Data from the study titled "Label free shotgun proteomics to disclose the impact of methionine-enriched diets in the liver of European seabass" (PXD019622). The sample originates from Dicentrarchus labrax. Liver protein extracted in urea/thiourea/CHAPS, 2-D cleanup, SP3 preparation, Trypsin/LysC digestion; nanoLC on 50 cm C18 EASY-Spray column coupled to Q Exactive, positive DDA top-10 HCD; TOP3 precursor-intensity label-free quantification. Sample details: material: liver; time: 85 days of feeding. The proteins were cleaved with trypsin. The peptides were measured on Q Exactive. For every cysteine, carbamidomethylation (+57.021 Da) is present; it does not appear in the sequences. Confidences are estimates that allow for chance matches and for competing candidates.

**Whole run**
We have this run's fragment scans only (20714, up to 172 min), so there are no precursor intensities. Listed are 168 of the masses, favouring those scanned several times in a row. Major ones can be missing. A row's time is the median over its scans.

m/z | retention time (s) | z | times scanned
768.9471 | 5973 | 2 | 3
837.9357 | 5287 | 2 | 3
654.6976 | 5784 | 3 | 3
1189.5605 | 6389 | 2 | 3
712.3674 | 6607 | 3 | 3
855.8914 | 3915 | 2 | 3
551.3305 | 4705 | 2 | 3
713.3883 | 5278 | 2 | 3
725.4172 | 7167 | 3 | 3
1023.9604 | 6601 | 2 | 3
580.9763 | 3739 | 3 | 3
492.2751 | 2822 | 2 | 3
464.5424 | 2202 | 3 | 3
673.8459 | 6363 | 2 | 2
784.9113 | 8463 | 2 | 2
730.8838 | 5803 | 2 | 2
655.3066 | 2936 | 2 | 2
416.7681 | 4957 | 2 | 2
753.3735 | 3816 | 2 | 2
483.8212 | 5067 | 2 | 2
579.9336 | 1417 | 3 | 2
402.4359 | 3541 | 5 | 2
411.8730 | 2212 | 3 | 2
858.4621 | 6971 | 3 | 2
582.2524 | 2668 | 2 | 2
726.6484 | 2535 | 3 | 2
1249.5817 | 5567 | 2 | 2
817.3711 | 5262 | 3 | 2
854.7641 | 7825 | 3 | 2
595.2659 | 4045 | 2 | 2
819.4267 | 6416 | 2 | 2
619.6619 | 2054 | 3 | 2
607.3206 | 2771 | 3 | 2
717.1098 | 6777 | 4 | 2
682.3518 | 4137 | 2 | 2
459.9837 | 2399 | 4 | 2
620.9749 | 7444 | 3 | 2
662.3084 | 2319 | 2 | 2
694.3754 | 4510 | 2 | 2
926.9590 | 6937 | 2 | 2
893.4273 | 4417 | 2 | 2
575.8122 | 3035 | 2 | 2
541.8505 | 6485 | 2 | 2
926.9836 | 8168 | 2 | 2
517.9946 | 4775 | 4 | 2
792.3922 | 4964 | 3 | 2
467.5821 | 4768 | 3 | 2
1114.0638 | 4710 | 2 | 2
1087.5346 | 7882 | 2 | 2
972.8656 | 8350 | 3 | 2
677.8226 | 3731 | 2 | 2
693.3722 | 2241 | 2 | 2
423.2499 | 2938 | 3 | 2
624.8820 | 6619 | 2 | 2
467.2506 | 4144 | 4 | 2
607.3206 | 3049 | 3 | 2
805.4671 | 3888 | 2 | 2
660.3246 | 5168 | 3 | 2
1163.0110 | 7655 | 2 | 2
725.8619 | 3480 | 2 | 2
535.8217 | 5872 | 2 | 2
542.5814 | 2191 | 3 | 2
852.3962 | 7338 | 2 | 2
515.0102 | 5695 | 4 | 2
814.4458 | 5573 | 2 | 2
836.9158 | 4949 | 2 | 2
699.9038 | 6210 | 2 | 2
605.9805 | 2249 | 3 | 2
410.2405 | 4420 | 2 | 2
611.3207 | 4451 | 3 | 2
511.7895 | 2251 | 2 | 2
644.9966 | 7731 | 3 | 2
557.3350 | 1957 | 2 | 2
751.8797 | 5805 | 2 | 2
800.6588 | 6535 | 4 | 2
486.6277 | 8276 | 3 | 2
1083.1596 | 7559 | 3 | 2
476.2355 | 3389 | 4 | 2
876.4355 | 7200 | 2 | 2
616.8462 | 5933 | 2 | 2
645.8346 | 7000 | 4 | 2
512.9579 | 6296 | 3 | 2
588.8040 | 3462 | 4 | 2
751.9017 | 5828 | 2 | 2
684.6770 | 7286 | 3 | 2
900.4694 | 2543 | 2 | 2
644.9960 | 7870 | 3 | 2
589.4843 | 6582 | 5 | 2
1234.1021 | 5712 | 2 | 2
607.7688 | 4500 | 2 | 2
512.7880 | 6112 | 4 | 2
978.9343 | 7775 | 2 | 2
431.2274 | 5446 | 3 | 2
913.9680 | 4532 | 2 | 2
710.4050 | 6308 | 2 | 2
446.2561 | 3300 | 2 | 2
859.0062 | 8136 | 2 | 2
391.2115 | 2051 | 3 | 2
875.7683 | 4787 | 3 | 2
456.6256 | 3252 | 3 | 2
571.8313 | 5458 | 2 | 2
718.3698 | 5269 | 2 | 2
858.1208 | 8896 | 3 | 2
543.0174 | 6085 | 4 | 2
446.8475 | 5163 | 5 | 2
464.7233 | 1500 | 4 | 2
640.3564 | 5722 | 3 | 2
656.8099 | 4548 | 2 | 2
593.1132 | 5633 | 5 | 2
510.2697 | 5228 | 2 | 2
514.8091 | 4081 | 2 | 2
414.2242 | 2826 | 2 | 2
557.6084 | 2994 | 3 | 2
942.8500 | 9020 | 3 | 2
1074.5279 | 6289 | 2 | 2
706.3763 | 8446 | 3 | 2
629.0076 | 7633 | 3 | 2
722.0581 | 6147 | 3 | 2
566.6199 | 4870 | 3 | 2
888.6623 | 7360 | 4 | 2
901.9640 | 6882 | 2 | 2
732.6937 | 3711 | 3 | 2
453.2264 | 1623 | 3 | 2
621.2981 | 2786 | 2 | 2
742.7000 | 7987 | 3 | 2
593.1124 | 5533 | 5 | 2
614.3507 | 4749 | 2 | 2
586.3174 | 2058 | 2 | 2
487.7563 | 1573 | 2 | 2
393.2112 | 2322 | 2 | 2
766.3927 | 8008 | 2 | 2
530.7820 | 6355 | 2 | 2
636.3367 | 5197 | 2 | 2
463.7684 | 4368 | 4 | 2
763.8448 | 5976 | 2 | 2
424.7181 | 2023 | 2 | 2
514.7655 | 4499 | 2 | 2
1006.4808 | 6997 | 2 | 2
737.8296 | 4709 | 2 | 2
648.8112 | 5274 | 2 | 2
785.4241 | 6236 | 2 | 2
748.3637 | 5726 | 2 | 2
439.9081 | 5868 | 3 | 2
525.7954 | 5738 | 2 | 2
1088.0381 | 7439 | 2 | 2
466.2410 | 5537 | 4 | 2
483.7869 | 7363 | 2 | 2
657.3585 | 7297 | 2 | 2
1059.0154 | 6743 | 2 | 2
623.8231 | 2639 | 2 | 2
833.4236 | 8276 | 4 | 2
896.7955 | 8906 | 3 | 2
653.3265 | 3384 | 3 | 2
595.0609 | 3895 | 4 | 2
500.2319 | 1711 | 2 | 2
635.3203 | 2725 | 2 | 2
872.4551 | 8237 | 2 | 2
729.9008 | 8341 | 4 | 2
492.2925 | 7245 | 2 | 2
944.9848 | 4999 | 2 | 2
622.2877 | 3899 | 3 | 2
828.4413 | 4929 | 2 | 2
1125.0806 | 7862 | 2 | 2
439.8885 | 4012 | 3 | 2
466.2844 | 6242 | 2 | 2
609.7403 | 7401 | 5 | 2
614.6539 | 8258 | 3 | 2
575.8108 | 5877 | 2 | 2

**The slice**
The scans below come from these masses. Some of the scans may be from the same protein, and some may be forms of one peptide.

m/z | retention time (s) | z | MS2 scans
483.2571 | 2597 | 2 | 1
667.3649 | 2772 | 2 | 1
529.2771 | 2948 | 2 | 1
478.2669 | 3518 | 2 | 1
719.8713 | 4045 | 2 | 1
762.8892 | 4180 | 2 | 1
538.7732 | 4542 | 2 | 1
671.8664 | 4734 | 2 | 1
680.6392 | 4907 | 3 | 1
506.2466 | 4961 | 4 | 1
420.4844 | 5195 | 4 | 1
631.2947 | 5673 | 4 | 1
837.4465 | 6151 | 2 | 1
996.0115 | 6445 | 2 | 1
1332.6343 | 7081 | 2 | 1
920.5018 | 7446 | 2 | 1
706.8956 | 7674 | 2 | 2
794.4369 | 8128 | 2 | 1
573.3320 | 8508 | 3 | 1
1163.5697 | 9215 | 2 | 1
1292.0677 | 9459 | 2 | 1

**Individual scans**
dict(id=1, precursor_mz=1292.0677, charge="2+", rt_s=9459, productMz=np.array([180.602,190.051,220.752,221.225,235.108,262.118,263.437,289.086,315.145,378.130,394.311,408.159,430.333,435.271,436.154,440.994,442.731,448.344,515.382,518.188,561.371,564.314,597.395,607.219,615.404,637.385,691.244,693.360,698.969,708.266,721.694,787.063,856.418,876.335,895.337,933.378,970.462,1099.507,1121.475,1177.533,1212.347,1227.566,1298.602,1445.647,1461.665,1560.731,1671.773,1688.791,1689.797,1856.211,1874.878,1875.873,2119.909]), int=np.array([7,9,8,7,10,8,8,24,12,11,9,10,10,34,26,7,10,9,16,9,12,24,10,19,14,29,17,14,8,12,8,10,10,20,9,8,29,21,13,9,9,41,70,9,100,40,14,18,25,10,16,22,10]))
Top hit: unknown

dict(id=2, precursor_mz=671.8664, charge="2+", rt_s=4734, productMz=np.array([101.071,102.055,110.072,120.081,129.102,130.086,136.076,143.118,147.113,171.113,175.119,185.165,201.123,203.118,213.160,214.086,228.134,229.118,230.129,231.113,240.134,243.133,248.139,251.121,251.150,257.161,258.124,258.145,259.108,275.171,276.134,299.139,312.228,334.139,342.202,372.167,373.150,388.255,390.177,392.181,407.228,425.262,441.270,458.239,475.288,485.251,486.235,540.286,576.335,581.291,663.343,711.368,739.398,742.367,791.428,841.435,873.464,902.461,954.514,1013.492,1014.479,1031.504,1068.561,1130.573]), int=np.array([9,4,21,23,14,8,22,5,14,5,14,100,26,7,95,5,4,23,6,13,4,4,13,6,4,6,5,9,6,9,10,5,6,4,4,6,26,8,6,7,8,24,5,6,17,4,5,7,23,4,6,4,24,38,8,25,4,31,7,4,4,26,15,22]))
Top hit: VLVEYYTSLQK
Conf.: confident
Other contenders: none
Protein: 3'-phosphoadenosine 5'-phosphosulfate synthase 2a (LOC127377632, A0A8C4HH16)
Peak identities:
101.07,immonium Q
102.06,immonium E
129.10,y1-H2O
130.09,y1-NH3
136.08,immonium Y
147.11,y1
185.17,a2
201.12,internal SL
213.16,b2
229.12,internal VE
257.16,y2-H2O
258.15,y2-NH3
275.17,y2
312.23,b3
342.20,internal LVE
388.26,y3
392.18,internal VEY
441.27,b4
475.29,y4
576.34,y5
739.40,y6
902.46,y7
1013.49,y8-H2O
1014.48,y8-NH3
1031.50,y8
1068.56,b9
1130.57,y9

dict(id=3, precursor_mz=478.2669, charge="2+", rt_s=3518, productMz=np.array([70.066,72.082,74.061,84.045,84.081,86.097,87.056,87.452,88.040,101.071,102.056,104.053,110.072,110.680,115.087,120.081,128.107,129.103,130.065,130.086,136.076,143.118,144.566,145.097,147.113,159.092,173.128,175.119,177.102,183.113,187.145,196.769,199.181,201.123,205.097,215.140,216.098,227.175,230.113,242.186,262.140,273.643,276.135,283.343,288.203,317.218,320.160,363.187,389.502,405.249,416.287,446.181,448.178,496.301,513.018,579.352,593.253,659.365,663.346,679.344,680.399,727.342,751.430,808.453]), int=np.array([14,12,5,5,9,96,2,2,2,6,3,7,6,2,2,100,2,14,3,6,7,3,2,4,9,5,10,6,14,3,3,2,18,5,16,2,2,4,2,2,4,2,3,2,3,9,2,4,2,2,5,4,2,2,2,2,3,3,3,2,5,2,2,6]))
Top hit: FGATYVGLK
Conf.: confident
Other contenders: none
Protein: Translocase of outer mitochondrial membrane 40 homolog, like (tomm40l, A0A8P4K3Y4)
Peak identities:
72.08,immonium V
74.06,immonium T
84.08,immonium K-NH3
86.10,immonium L/I
120.08,immonium F
129.10,y1-H2O
130.09,y1-NH3
136.08,immonium Y
147.11,y1
177.10,a2
205.10,b2
230.11,internal GAT
242.19,y2-H2O
276.14,b3
317.22,y3
320.16,internal YVG
416.29,y4
579.35,y5
680.40,y6
751.43,y7
808.45,y8

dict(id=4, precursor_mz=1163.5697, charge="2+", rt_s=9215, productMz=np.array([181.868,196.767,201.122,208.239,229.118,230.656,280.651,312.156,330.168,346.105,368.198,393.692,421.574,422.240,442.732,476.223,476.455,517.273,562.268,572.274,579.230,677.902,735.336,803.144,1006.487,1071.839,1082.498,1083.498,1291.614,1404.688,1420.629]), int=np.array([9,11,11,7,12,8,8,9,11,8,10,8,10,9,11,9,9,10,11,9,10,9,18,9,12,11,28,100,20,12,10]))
Top hit: DLTINSMFLGLDGTLYDYFK
Conf.: fairly confident
Other contenders: none
Protein: CCA tRNA nucleotidyltransferase 1, mitochondrial (trnt1, A0A8P4K1F3)
Peak identities:
201.12,a2
229.12,b2
312.16,b3-H2O
330.17,b3
572.27,y4
735.34,y5
1006.49,y8
1291.61,y11
1404.69,y12

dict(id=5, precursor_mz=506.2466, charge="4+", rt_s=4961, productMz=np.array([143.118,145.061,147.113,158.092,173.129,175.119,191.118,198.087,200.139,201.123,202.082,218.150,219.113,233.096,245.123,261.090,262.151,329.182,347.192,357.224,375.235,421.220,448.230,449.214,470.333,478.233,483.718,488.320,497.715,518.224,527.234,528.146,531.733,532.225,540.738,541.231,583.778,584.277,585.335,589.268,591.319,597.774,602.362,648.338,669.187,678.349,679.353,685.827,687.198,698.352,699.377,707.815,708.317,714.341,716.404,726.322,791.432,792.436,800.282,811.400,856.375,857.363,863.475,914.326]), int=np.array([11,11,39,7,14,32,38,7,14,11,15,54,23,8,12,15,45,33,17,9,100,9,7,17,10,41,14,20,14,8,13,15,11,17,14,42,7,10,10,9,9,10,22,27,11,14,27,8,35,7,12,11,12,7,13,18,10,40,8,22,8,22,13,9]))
Top hit: QSIHYNMHSLYGLMEAK
Conf.: confident
Other contenders: none
Protein: Alpha glucosidase 2 (gaa2, A0A8C4NY26)
Peak identities:
147.11,y1
198.09,b2-H2O
200.14,y2-H2O
201.12,y2-NH3
218.15,y2
329.18,b3
347.19,y3
448.23,b4-H2O
449.21,b4-NH3
478.23,y4
497.72,b8-NH3^2
540.74,b9-H2O^2
541.23,b9-NH3^2
591.32,y5
597.77,b10-NH3^2
648.34,y6
707.82,b12-NH3^2
708.32,b12-NH3^2 iso1
726.32,b6-NH3
811.40,y7
856.38,b7-H2O
857.36,b7-NH3

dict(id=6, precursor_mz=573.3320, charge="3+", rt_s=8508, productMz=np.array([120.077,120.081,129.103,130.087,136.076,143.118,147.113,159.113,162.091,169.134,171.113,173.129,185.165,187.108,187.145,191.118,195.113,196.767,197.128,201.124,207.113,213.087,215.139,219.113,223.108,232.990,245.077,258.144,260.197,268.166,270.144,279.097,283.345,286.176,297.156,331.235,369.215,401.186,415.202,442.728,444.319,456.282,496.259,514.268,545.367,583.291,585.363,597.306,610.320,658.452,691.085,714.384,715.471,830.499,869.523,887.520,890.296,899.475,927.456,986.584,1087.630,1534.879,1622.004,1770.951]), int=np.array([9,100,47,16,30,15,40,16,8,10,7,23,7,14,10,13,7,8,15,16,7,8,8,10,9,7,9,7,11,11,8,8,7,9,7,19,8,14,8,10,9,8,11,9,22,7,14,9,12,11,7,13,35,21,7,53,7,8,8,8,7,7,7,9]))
Top hit: VSLSMLTVGDGLTLAIK
Conf.: confident
Other contenders: none
Protein: Catechol-O-methyltransferase domain-containing protein 1 (COMTD1, E6ZHH2)
Peak identities:
129.10,y1-H2O
130.09,y1-NH3
147.11,y1
159.11,a2
187.11,b2
258.14,internal TVG
260.20,y2
268.17,internal TLA-H2O
286.18,internal TLA
331.24,y3
369.22,b4-H2O
444.32,y4
545.37,y5
658.45,y6
714.38,b7-H2O
715.47,y7
830.50,y8
887.52,y9
986.58,y10
1087.63,y11

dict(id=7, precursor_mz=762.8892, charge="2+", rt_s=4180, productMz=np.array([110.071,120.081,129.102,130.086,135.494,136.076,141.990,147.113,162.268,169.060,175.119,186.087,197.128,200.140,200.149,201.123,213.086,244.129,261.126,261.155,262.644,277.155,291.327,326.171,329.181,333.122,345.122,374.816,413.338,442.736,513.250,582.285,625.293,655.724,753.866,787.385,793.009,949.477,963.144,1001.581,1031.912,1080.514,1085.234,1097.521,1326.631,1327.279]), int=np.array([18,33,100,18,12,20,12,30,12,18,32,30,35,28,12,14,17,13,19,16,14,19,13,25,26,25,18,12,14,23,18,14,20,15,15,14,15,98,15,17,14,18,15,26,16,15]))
Top hit: AKEVELSWSSFNK
Conf.: confident
Other contenders: none
Protein: Macrophage-capping protein (capgb, A0A8C4EH57)
Peak identities:
120.08,immonium F
129.10,y1-H2O
130.09,y1-NH3
147.11,y1
200.14,b2
244.13,y2-NH3
261.16,y2
329.18,b3
582.29,y5
1097.52,y9

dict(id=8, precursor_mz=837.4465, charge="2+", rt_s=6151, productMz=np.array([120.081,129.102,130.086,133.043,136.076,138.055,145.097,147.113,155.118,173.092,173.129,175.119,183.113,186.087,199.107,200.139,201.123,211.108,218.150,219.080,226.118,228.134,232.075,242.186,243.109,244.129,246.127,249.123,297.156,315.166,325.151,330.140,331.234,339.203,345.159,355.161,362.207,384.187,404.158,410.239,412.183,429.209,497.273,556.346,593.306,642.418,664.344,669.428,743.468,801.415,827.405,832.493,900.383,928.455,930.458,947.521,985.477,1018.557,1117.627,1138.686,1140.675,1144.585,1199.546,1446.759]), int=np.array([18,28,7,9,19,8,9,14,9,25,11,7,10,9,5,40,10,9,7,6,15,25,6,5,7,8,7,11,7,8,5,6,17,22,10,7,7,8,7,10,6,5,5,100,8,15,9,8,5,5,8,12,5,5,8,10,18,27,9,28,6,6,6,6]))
Top hit: NLSGGQVADYIPQLAK
Conf.: confident
Other contenders: none
Protein: glutaminase (glsb, A0A8C4I5P8)
Peak identities:
129.10,y1-H2O
130.09,y1-NH3
136.08,immonium Y
147.11,y1
186.09,internal GQ
200.14,a2
201.12,y2-NH3
211.11,b2-NH3
218.15,y2
226.12,internal PQ
228.13,b2
243.11,internal GGQ
297.16,b3-H2O
315.17,b3
330.14,internal SGGQ
331.23,y3
339.20,internal IPQ
355.16,b4-NH3
410.24,internal PQLA
412.18,b5-NH3
429.21,b5
556.35,y5
669.43,y6
832.49,y7
947.52,y8
1018.56,y9
1117.63,y10
1446.76,y14

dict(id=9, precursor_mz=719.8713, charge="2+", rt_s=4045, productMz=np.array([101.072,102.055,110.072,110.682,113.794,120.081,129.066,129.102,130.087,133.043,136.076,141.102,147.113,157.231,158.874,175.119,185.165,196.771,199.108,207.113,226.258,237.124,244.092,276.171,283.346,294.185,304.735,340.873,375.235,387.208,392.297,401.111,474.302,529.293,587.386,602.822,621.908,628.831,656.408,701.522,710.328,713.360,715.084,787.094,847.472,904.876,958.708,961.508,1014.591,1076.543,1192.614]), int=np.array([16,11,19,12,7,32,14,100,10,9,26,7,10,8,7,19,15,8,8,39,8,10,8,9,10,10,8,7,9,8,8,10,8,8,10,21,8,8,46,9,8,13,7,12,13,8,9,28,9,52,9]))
Top hit: SFKDNEMLVLSR
Conf.: confident
Other contenders: none
Protein: Small RNA binding exonuclease protection factor La (ssb, A0A8C4IQ95)
Peak identities:
102.06,immonium E
120.08,immonium F
175.12,y1
207.11,a2
375.24,y3
474.30,y4
587.39,y5
602.82,y10^2
847.47,y7
961.51,y8
1076.54,y9

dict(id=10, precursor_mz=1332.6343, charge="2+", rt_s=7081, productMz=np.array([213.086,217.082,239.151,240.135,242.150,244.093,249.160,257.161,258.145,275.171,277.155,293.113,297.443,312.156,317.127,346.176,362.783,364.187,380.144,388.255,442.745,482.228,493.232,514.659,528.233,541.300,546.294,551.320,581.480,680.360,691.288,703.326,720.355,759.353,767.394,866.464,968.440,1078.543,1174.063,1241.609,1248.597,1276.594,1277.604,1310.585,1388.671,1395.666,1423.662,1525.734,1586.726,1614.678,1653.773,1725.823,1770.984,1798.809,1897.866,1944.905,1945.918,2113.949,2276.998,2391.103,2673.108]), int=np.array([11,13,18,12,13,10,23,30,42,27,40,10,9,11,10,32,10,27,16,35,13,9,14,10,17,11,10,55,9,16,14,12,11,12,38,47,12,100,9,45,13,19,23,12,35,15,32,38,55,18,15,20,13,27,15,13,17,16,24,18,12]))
Top hit: IYSLNEGYAQHFYPDVSEYLQK
Conf.: confident
Other contenders: none
Protein: Fructose-1,6-bisphosphatase 1 (fbp1b, A0A8C4GRA8)
Peak identities:
213.09,internal PD
217.08,internal SE
242.15,internal LQ
244.09,internal NE
249.16,a2
257.16,y2-H2O
258.15,y2-NH3
275.17,y2
277.16,b2
293.11,internal EY
312.16,internal PDV
346.18,b3-H2O
364.19,b3
380.14,internal SEY
388.26,y3
493.23,internal SEYL
528.23,internal PDVSE
551.32,y4
680.36,y5
691.29,internal PDVSEY
703.33,b6-NH3
720.36,b6
767.39,y6
866.46,y7
1078.54,y9
1241.61,y10
1248.60,a11
1276.59,b11
1277.60,b11 iso1
1388.67,y11
1395.67,a12
1423.66,b12
1525.73,y12
1586.73,b13
1653.77,y13
1798.81,b15
1897.87,b16
1944.91,y16
1945.92,y16 iso1
2113.95,b18
2277.00,b19

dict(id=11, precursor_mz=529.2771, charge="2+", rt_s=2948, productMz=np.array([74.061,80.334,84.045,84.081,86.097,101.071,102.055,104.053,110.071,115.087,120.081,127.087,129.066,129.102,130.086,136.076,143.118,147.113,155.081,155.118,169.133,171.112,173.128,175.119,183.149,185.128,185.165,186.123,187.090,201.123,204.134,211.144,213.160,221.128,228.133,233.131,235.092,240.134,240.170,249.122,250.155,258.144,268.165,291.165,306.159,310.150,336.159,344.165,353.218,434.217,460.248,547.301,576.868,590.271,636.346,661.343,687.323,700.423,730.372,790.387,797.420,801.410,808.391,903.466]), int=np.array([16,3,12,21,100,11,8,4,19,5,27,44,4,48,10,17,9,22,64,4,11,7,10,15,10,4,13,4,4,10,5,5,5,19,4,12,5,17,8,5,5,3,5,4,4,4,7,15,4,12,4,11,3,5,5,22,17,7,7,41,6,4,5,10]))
Top hit: GPIENIQMR
Conf.: confident
Other contenders: none
Protein: Small RNA binding exonuclease protection factor La (ssb, A0A8C4IQ95)
Peak identities:
84.05,immonium E-H2O
86.10,immonium L/I
101.07,immonium Q
102.06,immonium E
104.05,immonium M
127.09,a2
155.08,b2
175.12,y1
183.15,internal PI-CO
211.14,internal PI
228.13,internal NI
240.17,a3
250.16,b3-H2O
268.17,b3
306.16,y2
434.22,y3
547.30,y4
661.34,y5
790.39,y6
903.47,y7

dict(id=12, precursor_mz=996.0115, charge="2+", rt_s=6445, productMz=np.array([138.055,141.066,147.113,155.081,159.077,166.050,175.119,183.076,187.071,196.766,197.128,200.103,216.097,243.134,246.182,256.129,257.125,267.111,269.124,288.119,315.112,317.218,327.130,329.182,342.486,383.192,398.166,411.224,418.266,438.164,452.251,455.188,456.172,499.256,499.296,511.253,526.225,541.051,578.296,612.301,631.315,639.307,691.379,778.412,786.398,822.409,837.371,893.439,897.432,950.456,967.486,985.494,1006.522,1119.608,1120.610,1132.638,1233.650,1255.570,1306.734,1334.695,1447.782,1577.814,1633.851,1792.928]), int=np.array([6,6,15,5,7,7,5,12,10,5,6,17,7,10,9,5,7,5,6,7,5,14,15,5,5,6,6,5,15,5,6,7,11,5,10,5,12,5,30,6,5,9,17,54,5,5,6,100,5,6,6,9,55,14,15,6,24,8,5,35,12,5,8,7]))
Top hit: AQGTGELTNLLN(deam)SICTAVK
Conf.: confident
Other contenders: none
Protein: Fructose-1,6-bisphosphatase 1 (fbp1b, A0A8C4GRA8)
Peak identities:
141.07,internal GT-H2O
147.11,y1
159.08,internal GT
183.08,b2-NH3
187.07,internal GE
200.10,b2
216.10,internal TN
243.13,internal EL
246.18,y2
257.13,b3
288.12,internal TGE
317.22,y3
329.18,internal LTN
398.17,b5-NH3
418.27,y4
526.23,b6-H2O
578.30,y5
639.31,b7-H2O
691.38,y6
778.41,y7
893.44,y8
967.49,b10-H2O
985.49,b10
1006.52,y9
1119.61,y10
1120.61,y10 iso1
1233.65,y11
1334.70,y12
1447.78,y13
1633.85,y15

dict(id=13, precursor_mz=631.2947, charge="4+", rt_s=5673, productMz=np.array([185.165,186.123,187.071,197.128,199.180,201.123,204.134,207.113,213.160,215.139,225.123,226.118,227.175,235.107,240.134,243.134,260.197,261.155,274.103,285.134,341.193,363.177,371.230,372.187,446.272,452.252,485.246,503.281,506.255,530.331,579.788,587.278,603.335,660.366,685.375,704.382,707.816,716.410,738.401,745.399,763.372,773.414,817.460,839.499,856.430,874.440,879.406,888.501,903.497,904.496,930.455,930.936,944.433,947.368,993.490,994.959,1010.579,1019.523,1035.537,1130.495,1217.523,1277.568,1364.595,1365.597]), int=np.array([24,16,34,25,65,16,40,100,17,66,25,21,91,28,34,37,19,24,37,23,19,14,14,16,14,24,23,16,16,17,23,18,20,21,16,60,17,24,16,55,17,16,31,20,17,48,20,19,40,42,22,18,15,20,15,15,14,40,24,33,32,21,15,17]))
Top hit: FSGELEDVSREDFHELFSGHGK
Conf.: fairly confident
Other contenders: none
Protein: Small RNA binding exonuclease protection factor La (ssb, A0A8C4IQ95)
Peak identities:
186.12,y2-H2O
204.13,y2
207.11,a2
235.11,b2
274.10,internal SGE
341.19,y3
485.25,y5
506.26,y9^2
579.79,y10^2
745.40,y7
856.43,y8-H2O
874.44,y8
993.49,y9-H2O
994.96,y17^2
1364.60,b12
1365.60,b12 iso1

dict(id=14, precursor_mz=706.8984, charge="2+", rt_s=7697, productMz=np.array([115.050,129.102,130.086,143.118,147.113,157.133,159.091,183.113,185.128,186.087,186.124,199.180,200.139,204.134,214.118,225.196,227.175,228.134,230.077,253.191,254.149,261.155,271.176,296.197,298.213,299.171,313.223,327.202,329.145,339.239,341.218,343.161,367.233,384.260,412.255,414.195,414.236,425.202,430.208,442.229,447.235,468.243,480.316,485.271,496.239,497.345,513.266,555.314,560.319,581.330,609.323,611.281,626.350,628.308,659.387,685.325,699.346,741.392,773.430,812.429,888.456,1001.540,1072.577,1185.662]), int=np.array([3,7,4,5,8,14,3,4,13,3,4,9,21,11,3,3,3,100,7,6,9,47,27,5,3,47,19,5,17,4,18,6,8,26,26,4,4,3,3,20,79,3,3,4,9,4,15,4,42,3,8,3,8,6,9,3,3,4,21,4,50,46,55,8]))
Top hit: GGIIAIDNVLWGGK
Conf.: confident
Other contenders: none
Protein: Catechol-O-methyltransferase domain-containing protein 1 (COMTD1, E6ZHH2)
Peak identities:
115.05,b2
129.10,y1-H2O
130.09,y1-NH3
147.11,y1
157.13,internal IA-CO
159.09,immonium W
185.13,internal IA
186.12,y2-H2O
199.18,internal II-CO
200.14,a3
204.13,y2
214.12,internal NV
227.18,internal II
228.13,b3
230.08,internal DN
261.16,y3
298.21,internal IIA
313.22,a4
327.20,internal NVL
329.15,internal DNV
341.22,b4
343.16,internal IDN
384.26,a5
412.26,b5
414.20,internal AIDN
430.21,y4-NH3
442.23,internal IDNV
447.24,y4
560.32,y5
659.39,y6
773.43,y7
888.46,y8
1001.54,y9
1072.58,y10
1185.66,y11

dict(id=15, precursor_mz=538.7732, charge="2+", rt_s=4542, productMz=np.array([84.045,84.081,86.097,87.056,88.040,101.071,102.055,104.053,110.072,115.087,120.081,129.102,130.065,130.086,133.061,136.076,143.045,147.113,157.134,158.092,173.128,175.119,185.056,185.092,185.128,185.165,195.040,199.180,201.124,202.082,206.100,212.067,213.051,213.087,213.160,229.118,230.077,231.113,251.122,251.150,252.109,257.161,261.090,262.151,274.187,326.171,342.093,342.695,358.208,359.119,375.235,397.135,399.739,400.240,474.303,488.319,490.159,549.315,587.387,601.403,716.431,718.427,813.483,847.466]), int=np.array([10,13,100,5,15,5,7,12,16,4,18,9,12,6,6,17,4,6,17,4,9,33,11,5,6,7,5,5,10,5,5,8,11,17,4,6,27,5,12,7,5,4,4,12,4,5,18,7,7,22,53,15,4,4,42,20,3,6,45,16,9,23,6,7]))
Against scan 9, the neutral mass is about 362.20 Da lighter. Recurring here: that scan's y1, y3, y4, y5 and y7.
Top hit: DNEMLVLSR
Conf.: confident
Other contenders: none
Protein: Small RNA binding exonuclease protection factor La (ssb, A0A8C4IQ95)
Peak identities:
84.05,immonium E-H2O
86.10,immonium L/I
87.06,immonium N
88.04,a1
102.06,immonium E
104.05,immonium M
158.09,y1-NH3
173.13,internal LS-CO
175.12,y1
185.17,internal LV-CO
201.12,internal LS
202.08,a2
212.07,b2-H2O
213.05,b2-NH3
213.16,internal LV
230.08,b2
261.09,internal EM
262.15,y2
342.09,b3-NH3
358.21,y3-NH3
359.12,b3
375.24,y3
474.30,y4
490.16,b4
587.39,y5
718.43,y6
847.47,y7
Likely co-fragmented peptide: AILHNYSPDLITVR/3 at m/z 537.97, with b2 185.13, y2 274.19, y4 488.32, b5 549.32, y5 601.40, y6 716.43, y7 813.48

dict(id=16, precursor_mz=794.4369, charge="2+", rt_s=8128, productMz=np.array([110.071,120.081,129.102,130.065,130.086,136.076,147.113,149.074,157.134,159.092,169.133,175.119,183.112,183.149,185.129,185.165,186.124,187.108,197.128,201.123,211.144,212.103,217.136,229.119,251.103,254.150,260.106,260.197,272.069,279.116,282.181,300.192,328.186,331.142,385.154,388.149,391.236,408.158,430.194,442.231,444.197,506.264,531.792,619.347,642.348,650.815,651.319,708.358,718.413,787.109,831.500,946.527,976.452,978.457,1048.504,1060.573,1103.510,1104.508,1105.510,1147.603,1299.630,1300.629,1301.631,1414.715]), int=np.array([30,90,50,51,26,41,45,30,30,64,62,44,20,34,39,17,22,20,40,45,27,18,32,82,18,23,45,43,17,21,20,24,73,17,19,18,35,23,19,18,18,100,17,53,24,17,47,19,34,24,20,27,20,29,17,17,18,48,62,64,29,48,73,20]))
Top hit: LDVLSNDLVIN(deam)MIK
Conf.: confident
Other contenders: none
Protein: Fructose-1,6-bisphosphatase 1 (fbp1b, A0A8C4GRA8)
Peak identities:
129.10,y1-H2O
130.09,y1-NH3
147.11,y1
201.12,a2
229.12,b2
260.20,y2
300.19,a3
328.19,b3
391.24,y3
430.19,internal LSND
442.23,internal NDLV
506.26,y4
619.35,y5
642.35,b6
718.41,y6
831.50,y7
946.53,y8
1060.57,y9
1147.60,y10

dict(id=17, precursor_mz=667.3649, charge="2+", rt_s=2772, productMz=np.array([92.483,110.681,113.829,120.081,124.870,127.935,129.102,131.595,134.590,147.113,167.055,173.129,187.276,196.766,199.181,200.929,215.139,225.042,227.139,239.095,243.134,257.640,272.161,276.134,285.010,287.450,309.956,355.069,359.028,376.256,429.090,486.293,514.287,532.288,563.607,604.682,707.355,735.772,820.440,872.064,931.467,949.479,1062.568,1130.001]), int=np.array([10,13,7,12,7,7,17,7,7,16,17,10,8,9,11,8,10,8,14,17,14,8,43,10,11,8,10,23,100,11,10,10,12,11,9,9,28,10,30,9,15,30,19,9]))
Top hit: TGLLEISEDKTK
Conf.: confident
Other contenders: none
Protein: Small RNA binding exonuclease protection factor La (ssb, A0A8C4IQ95)
Peak identities:
129.10,y1-H2O
147.11,y1
272.16,b3
376.26,y3
486.29,a5
514.29,b5
707.36,y6
820.44,y7
931.47,y8-H2O
949.48,y8
1062.57,y9

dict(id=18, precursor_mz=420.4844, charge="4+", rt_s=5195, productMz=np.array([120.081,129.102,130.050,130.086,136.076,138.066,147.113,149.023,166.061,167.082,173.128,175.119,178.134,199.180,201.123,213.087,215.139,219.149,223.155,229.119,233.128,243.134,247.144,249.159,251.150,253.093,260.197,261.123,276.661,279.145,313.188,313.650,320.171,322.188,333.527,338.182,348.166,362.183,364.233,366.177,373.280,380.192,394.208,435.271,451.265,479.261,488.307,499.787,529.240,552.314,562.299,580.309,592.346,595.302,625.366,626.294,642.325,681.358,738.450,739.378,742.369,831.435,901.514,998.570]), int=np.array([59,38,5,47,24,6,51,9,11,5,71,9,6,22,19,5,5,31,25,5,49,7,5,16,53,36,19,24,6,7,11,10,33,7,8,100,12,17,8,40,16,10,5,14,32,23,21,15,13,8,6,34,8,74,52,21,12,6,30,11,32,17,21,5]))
Top hit: SLHIETPYIHDILK
Conf.: confident
Other contenders: none
Protein: UDP-glucose ceramide glucosyltransferase-like 1 (uggt1, A0A8C4EPZ9)
Peak identities:
129.10,y1-H2O
130.09,y1-NH3
136.08,immonium Y
147.11,y1
173.13,a2
201.12,b2
215.14,internal IE-CO
223.16,internal LH-CO
229.12,internal DI
233.13,internal PY-CO
243.13,internal IE
251.15,internal LH
253.09,internal HD
260.20,y2
261.12,internal PY
313.19,y5^2
320.17,b3-H2O
333.53,y8^3
338.18,b3
362.18,internal HIE-H2O
364.23,internal LHI
366.18,internal IHD
373.28,y3
380.19,internal HIE
451.27,b4
479.26,internal IHDI
488.31,y4
499.79,y8^2
529.24,internal YIHD
552.31,a5
562.30,b5-H2O
580.31,b5
625.37,y5
626.29,internal PYIHD
681.36,b6
738.45,y6
739.38,internal PYIHDI
901.51,y7
998.57,y8

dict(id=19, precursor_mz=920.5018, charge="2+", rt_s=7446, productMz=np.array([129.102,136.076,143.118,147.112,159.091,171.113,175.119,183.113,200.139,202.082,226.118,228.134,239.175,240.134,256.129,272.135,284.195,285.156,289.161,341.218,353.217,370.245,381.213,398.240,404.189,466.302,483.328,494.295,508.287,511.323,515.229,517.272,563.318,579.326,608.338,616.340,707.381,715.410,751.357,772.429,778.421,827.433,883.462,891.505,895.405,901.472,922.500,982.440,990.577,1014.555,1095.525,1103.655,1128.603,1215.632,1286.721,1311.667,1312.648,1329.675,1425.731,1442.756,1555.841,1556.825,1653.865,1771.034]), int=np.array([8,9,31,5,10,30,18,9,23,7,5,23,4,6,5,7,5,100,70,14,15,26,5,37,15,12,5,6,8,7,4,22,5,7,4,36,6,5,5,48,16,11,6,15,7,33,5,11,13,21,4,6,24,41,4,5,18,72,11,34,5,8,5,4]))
Top hit: GINILNSNLEGVVLDNR
Conf.: confident
Other contenders: none
Protein: Complement component C8 beta chain (A0A8P4GIN7)
Peak identities:
143.12,a2
171.11,b2
175.12,y1
200.14,internal IN-CO
202.08,internal NS
228.13,internal IN
272.14,y2-NH3
285.16,b3
289.16,y2
341.22,internal INI
370.25,a4
381.21,b4-NH3
398.24,b4
404.19,y3
483.33,a5
494.30,b5-NH3
511.32,b5
517.27,y4
608.34,b6-NH3
616.34,y5
715.41,y6
772.43,y7
778.42,y14^2
883.46,y8-H2O
901.47,y8
922.50,b9-NH3
1014.56,y9
1128.60,y10
1215.63,y11
1311.67,y12-H2O
1312.65,y12-NH3
1329.68,y12
1425.73,y13-NH3
1442.76,y13
1555.84,y14

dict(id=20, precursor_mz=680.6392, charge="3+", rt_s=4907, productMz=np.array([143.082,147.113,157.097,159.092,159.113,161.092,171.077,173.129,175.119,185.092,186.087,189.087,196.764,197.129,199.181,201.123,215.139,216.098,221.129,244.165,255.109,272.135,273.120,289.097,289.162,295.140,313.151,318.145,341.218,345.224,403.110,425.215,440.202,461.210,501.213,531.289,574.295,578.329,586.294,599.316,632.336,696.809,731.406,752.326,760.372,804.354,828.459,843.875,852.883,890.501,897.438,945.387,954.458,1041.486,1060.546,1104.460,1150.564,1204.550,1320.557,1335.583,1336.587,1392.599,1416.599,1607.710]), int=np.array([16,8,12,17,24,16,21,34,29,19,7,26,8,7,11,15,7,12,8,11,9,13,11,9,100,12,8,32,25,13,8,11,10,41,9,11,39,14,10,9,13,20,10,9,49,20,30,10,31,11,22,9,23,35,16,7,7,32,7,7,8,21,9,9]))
Top hit: STFPSQGMYSGHWLGDNR
Conf.: confident
Other contenders: none
Protein: Alpha glucosidase 2 (gaa2, A0A8C4NY26)
Peak identities:
157.10,internal PS-CO
159.09,immonium W
161.09,a2
171.08,b2-H2O
175.12,y1
185.09,internal PS
186.09,internal QG
189.09,b2
216.10,internal SQ
255.11,internal SQG-H2O
272.14,y2-NH3
273.12,internal SQG
289.16,y2
295.14,internal PSQ-H2O
313.15,internal PSQ
318.15,b3-H2O
461.21,y4
501.21,internal PSQGM
574.30,y5
696.81,y12^2
752.33,y13-NH3^2
760.37,y6
804.35,y14^2
843.88,y15-H2O^2
852.88,y15^2
897.44,y7
954.46,y8
1041.49,y9
1204.55,y10
1335.58,y11
1336.59,y11 iso1
1392.60,y12
1607.71,y14

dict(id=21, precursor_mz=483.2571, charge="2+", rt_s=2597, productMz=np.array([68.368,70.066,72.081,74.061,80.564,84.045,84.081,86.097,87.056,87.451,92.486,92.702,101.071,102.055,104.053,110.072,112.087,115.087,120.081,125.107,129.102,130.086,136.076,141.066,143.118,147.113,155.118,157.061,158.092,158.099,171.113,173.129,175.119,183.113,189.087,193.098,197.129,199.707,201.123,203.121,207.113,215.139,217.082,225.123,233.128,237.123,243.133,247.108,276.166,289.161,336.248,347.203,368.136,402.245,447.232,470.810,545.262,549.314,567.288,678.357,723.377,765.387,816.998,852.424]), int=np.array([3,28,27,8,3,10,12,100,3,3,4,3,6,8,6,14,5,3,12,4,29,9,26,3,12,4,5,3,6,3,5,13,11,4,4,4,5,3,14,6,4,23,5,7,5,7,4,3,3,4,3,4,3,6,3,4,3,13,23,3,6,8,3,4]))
Top hit: LSSEFINR
Conf.: confident
Other contenders: none
Protein: Elongation factor 1-beta (farsb, A0A8C4H412)
Peak identities:
84.05,immonium E-H2O
86.10,immonium L/I
87.06,immonium N
102.06,immonium E
112.09,immonium R-NH3
120.08,immonium F
158.09,y1-NH3
173.13,a2
175.12,y1
183.11,b2-H2O
201.12,b2
289.16,y2
402.25,y3
549.31,y4
678.36,y5
765.39,y6
852.42,y7

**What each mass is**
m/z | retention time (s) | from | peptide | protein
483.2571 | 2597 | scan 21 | LSSEFINR | farsb
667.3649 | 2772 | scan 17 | TGLLEISEDKTK | ssb
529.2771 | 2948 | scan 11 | GPIENIQMR | ssb
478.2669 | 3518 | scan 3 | FGATYVGLK | tomm40l
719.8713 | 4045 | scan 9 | SFKDNEMLVLSR | ssb
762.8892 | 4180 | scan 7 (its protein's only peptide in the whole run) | AKEVELSWSSFNK | capgb (rests on one peptide)
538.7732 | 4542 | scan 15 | DNEMLVLSR | ssb
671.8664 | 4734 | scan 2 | VLVEYYTSLQK | 3'-phosphoadenosine 5'-phosphosulfate synthase 2a (A0A8C4HH16)
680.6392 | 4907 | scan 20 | STFPSQGMYSGHWLGDNR | gaa2
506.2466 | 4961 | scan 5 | QSIHYNMHSLYGLMEAK | gaa2
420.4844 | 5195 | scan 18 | SLHIETPYIHDILK | uggt1
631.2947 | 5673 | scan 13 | FSGELEDVSREDFHELFSGHGK | ssb
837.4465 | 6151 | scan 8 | NLSGGQVADYIPQLAK | glsb
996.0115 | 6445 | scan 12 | AQGTGELTNLLN(deam)SICTAVK | fbp1b
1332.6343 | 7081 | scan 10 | IYSLNEGYAQHFYPDVSEYLQK | fbp1b
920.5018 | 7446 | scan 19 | GINILNSNLEGVVLDNR | Complement component C8 beta chain (A0A8P4GIN7)
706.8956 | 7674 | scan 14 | GGIIAIDNVLWGGK | COMTD1
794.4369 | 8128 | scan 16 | LDVLSNDLVIN(deam)MIK | fbp1b
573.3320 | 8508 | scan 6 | VSLSMLTVGDGLTLAIK | COMTD1
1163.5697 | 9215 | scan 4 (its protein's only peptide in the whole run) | DLTINSMFLGLDGTLYDYFK | trnt1 (rests on one peptide)
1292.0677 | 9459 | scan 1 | unknown | -

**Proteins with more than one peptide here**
- Scans 5 and 20: 2 peptides of Alpha glucosidase 2 (gaa2, A0A8C4NY26). These scans cover residues 600-616 and 636-653 of its 970 residues.
- Scans 6 and 14: 2 peptides of Catechol-O-methyltransferase domain-containing protein 1 (COMTD1, E6ZHH2). These scans cover residues 199-212 and 239-255 of its 256 residues.
- Scans 9, 11, 13, 15 and 17: 5 peptides of Small RNA binding exonuclease protection factor La (ssb, A0A8C4IQ95). These scans cover residues 75-86, 133-141, 173-184 and 236-257 of its 398 residues.
- Scans 10, 12 and 16: 3 peptides of Fructose-1,6-bisphosphatase 1 (fbp1b, A0A8C4GRA8). These scans cover residues 25-43, 74-87 and 209-230 of its 337 residues.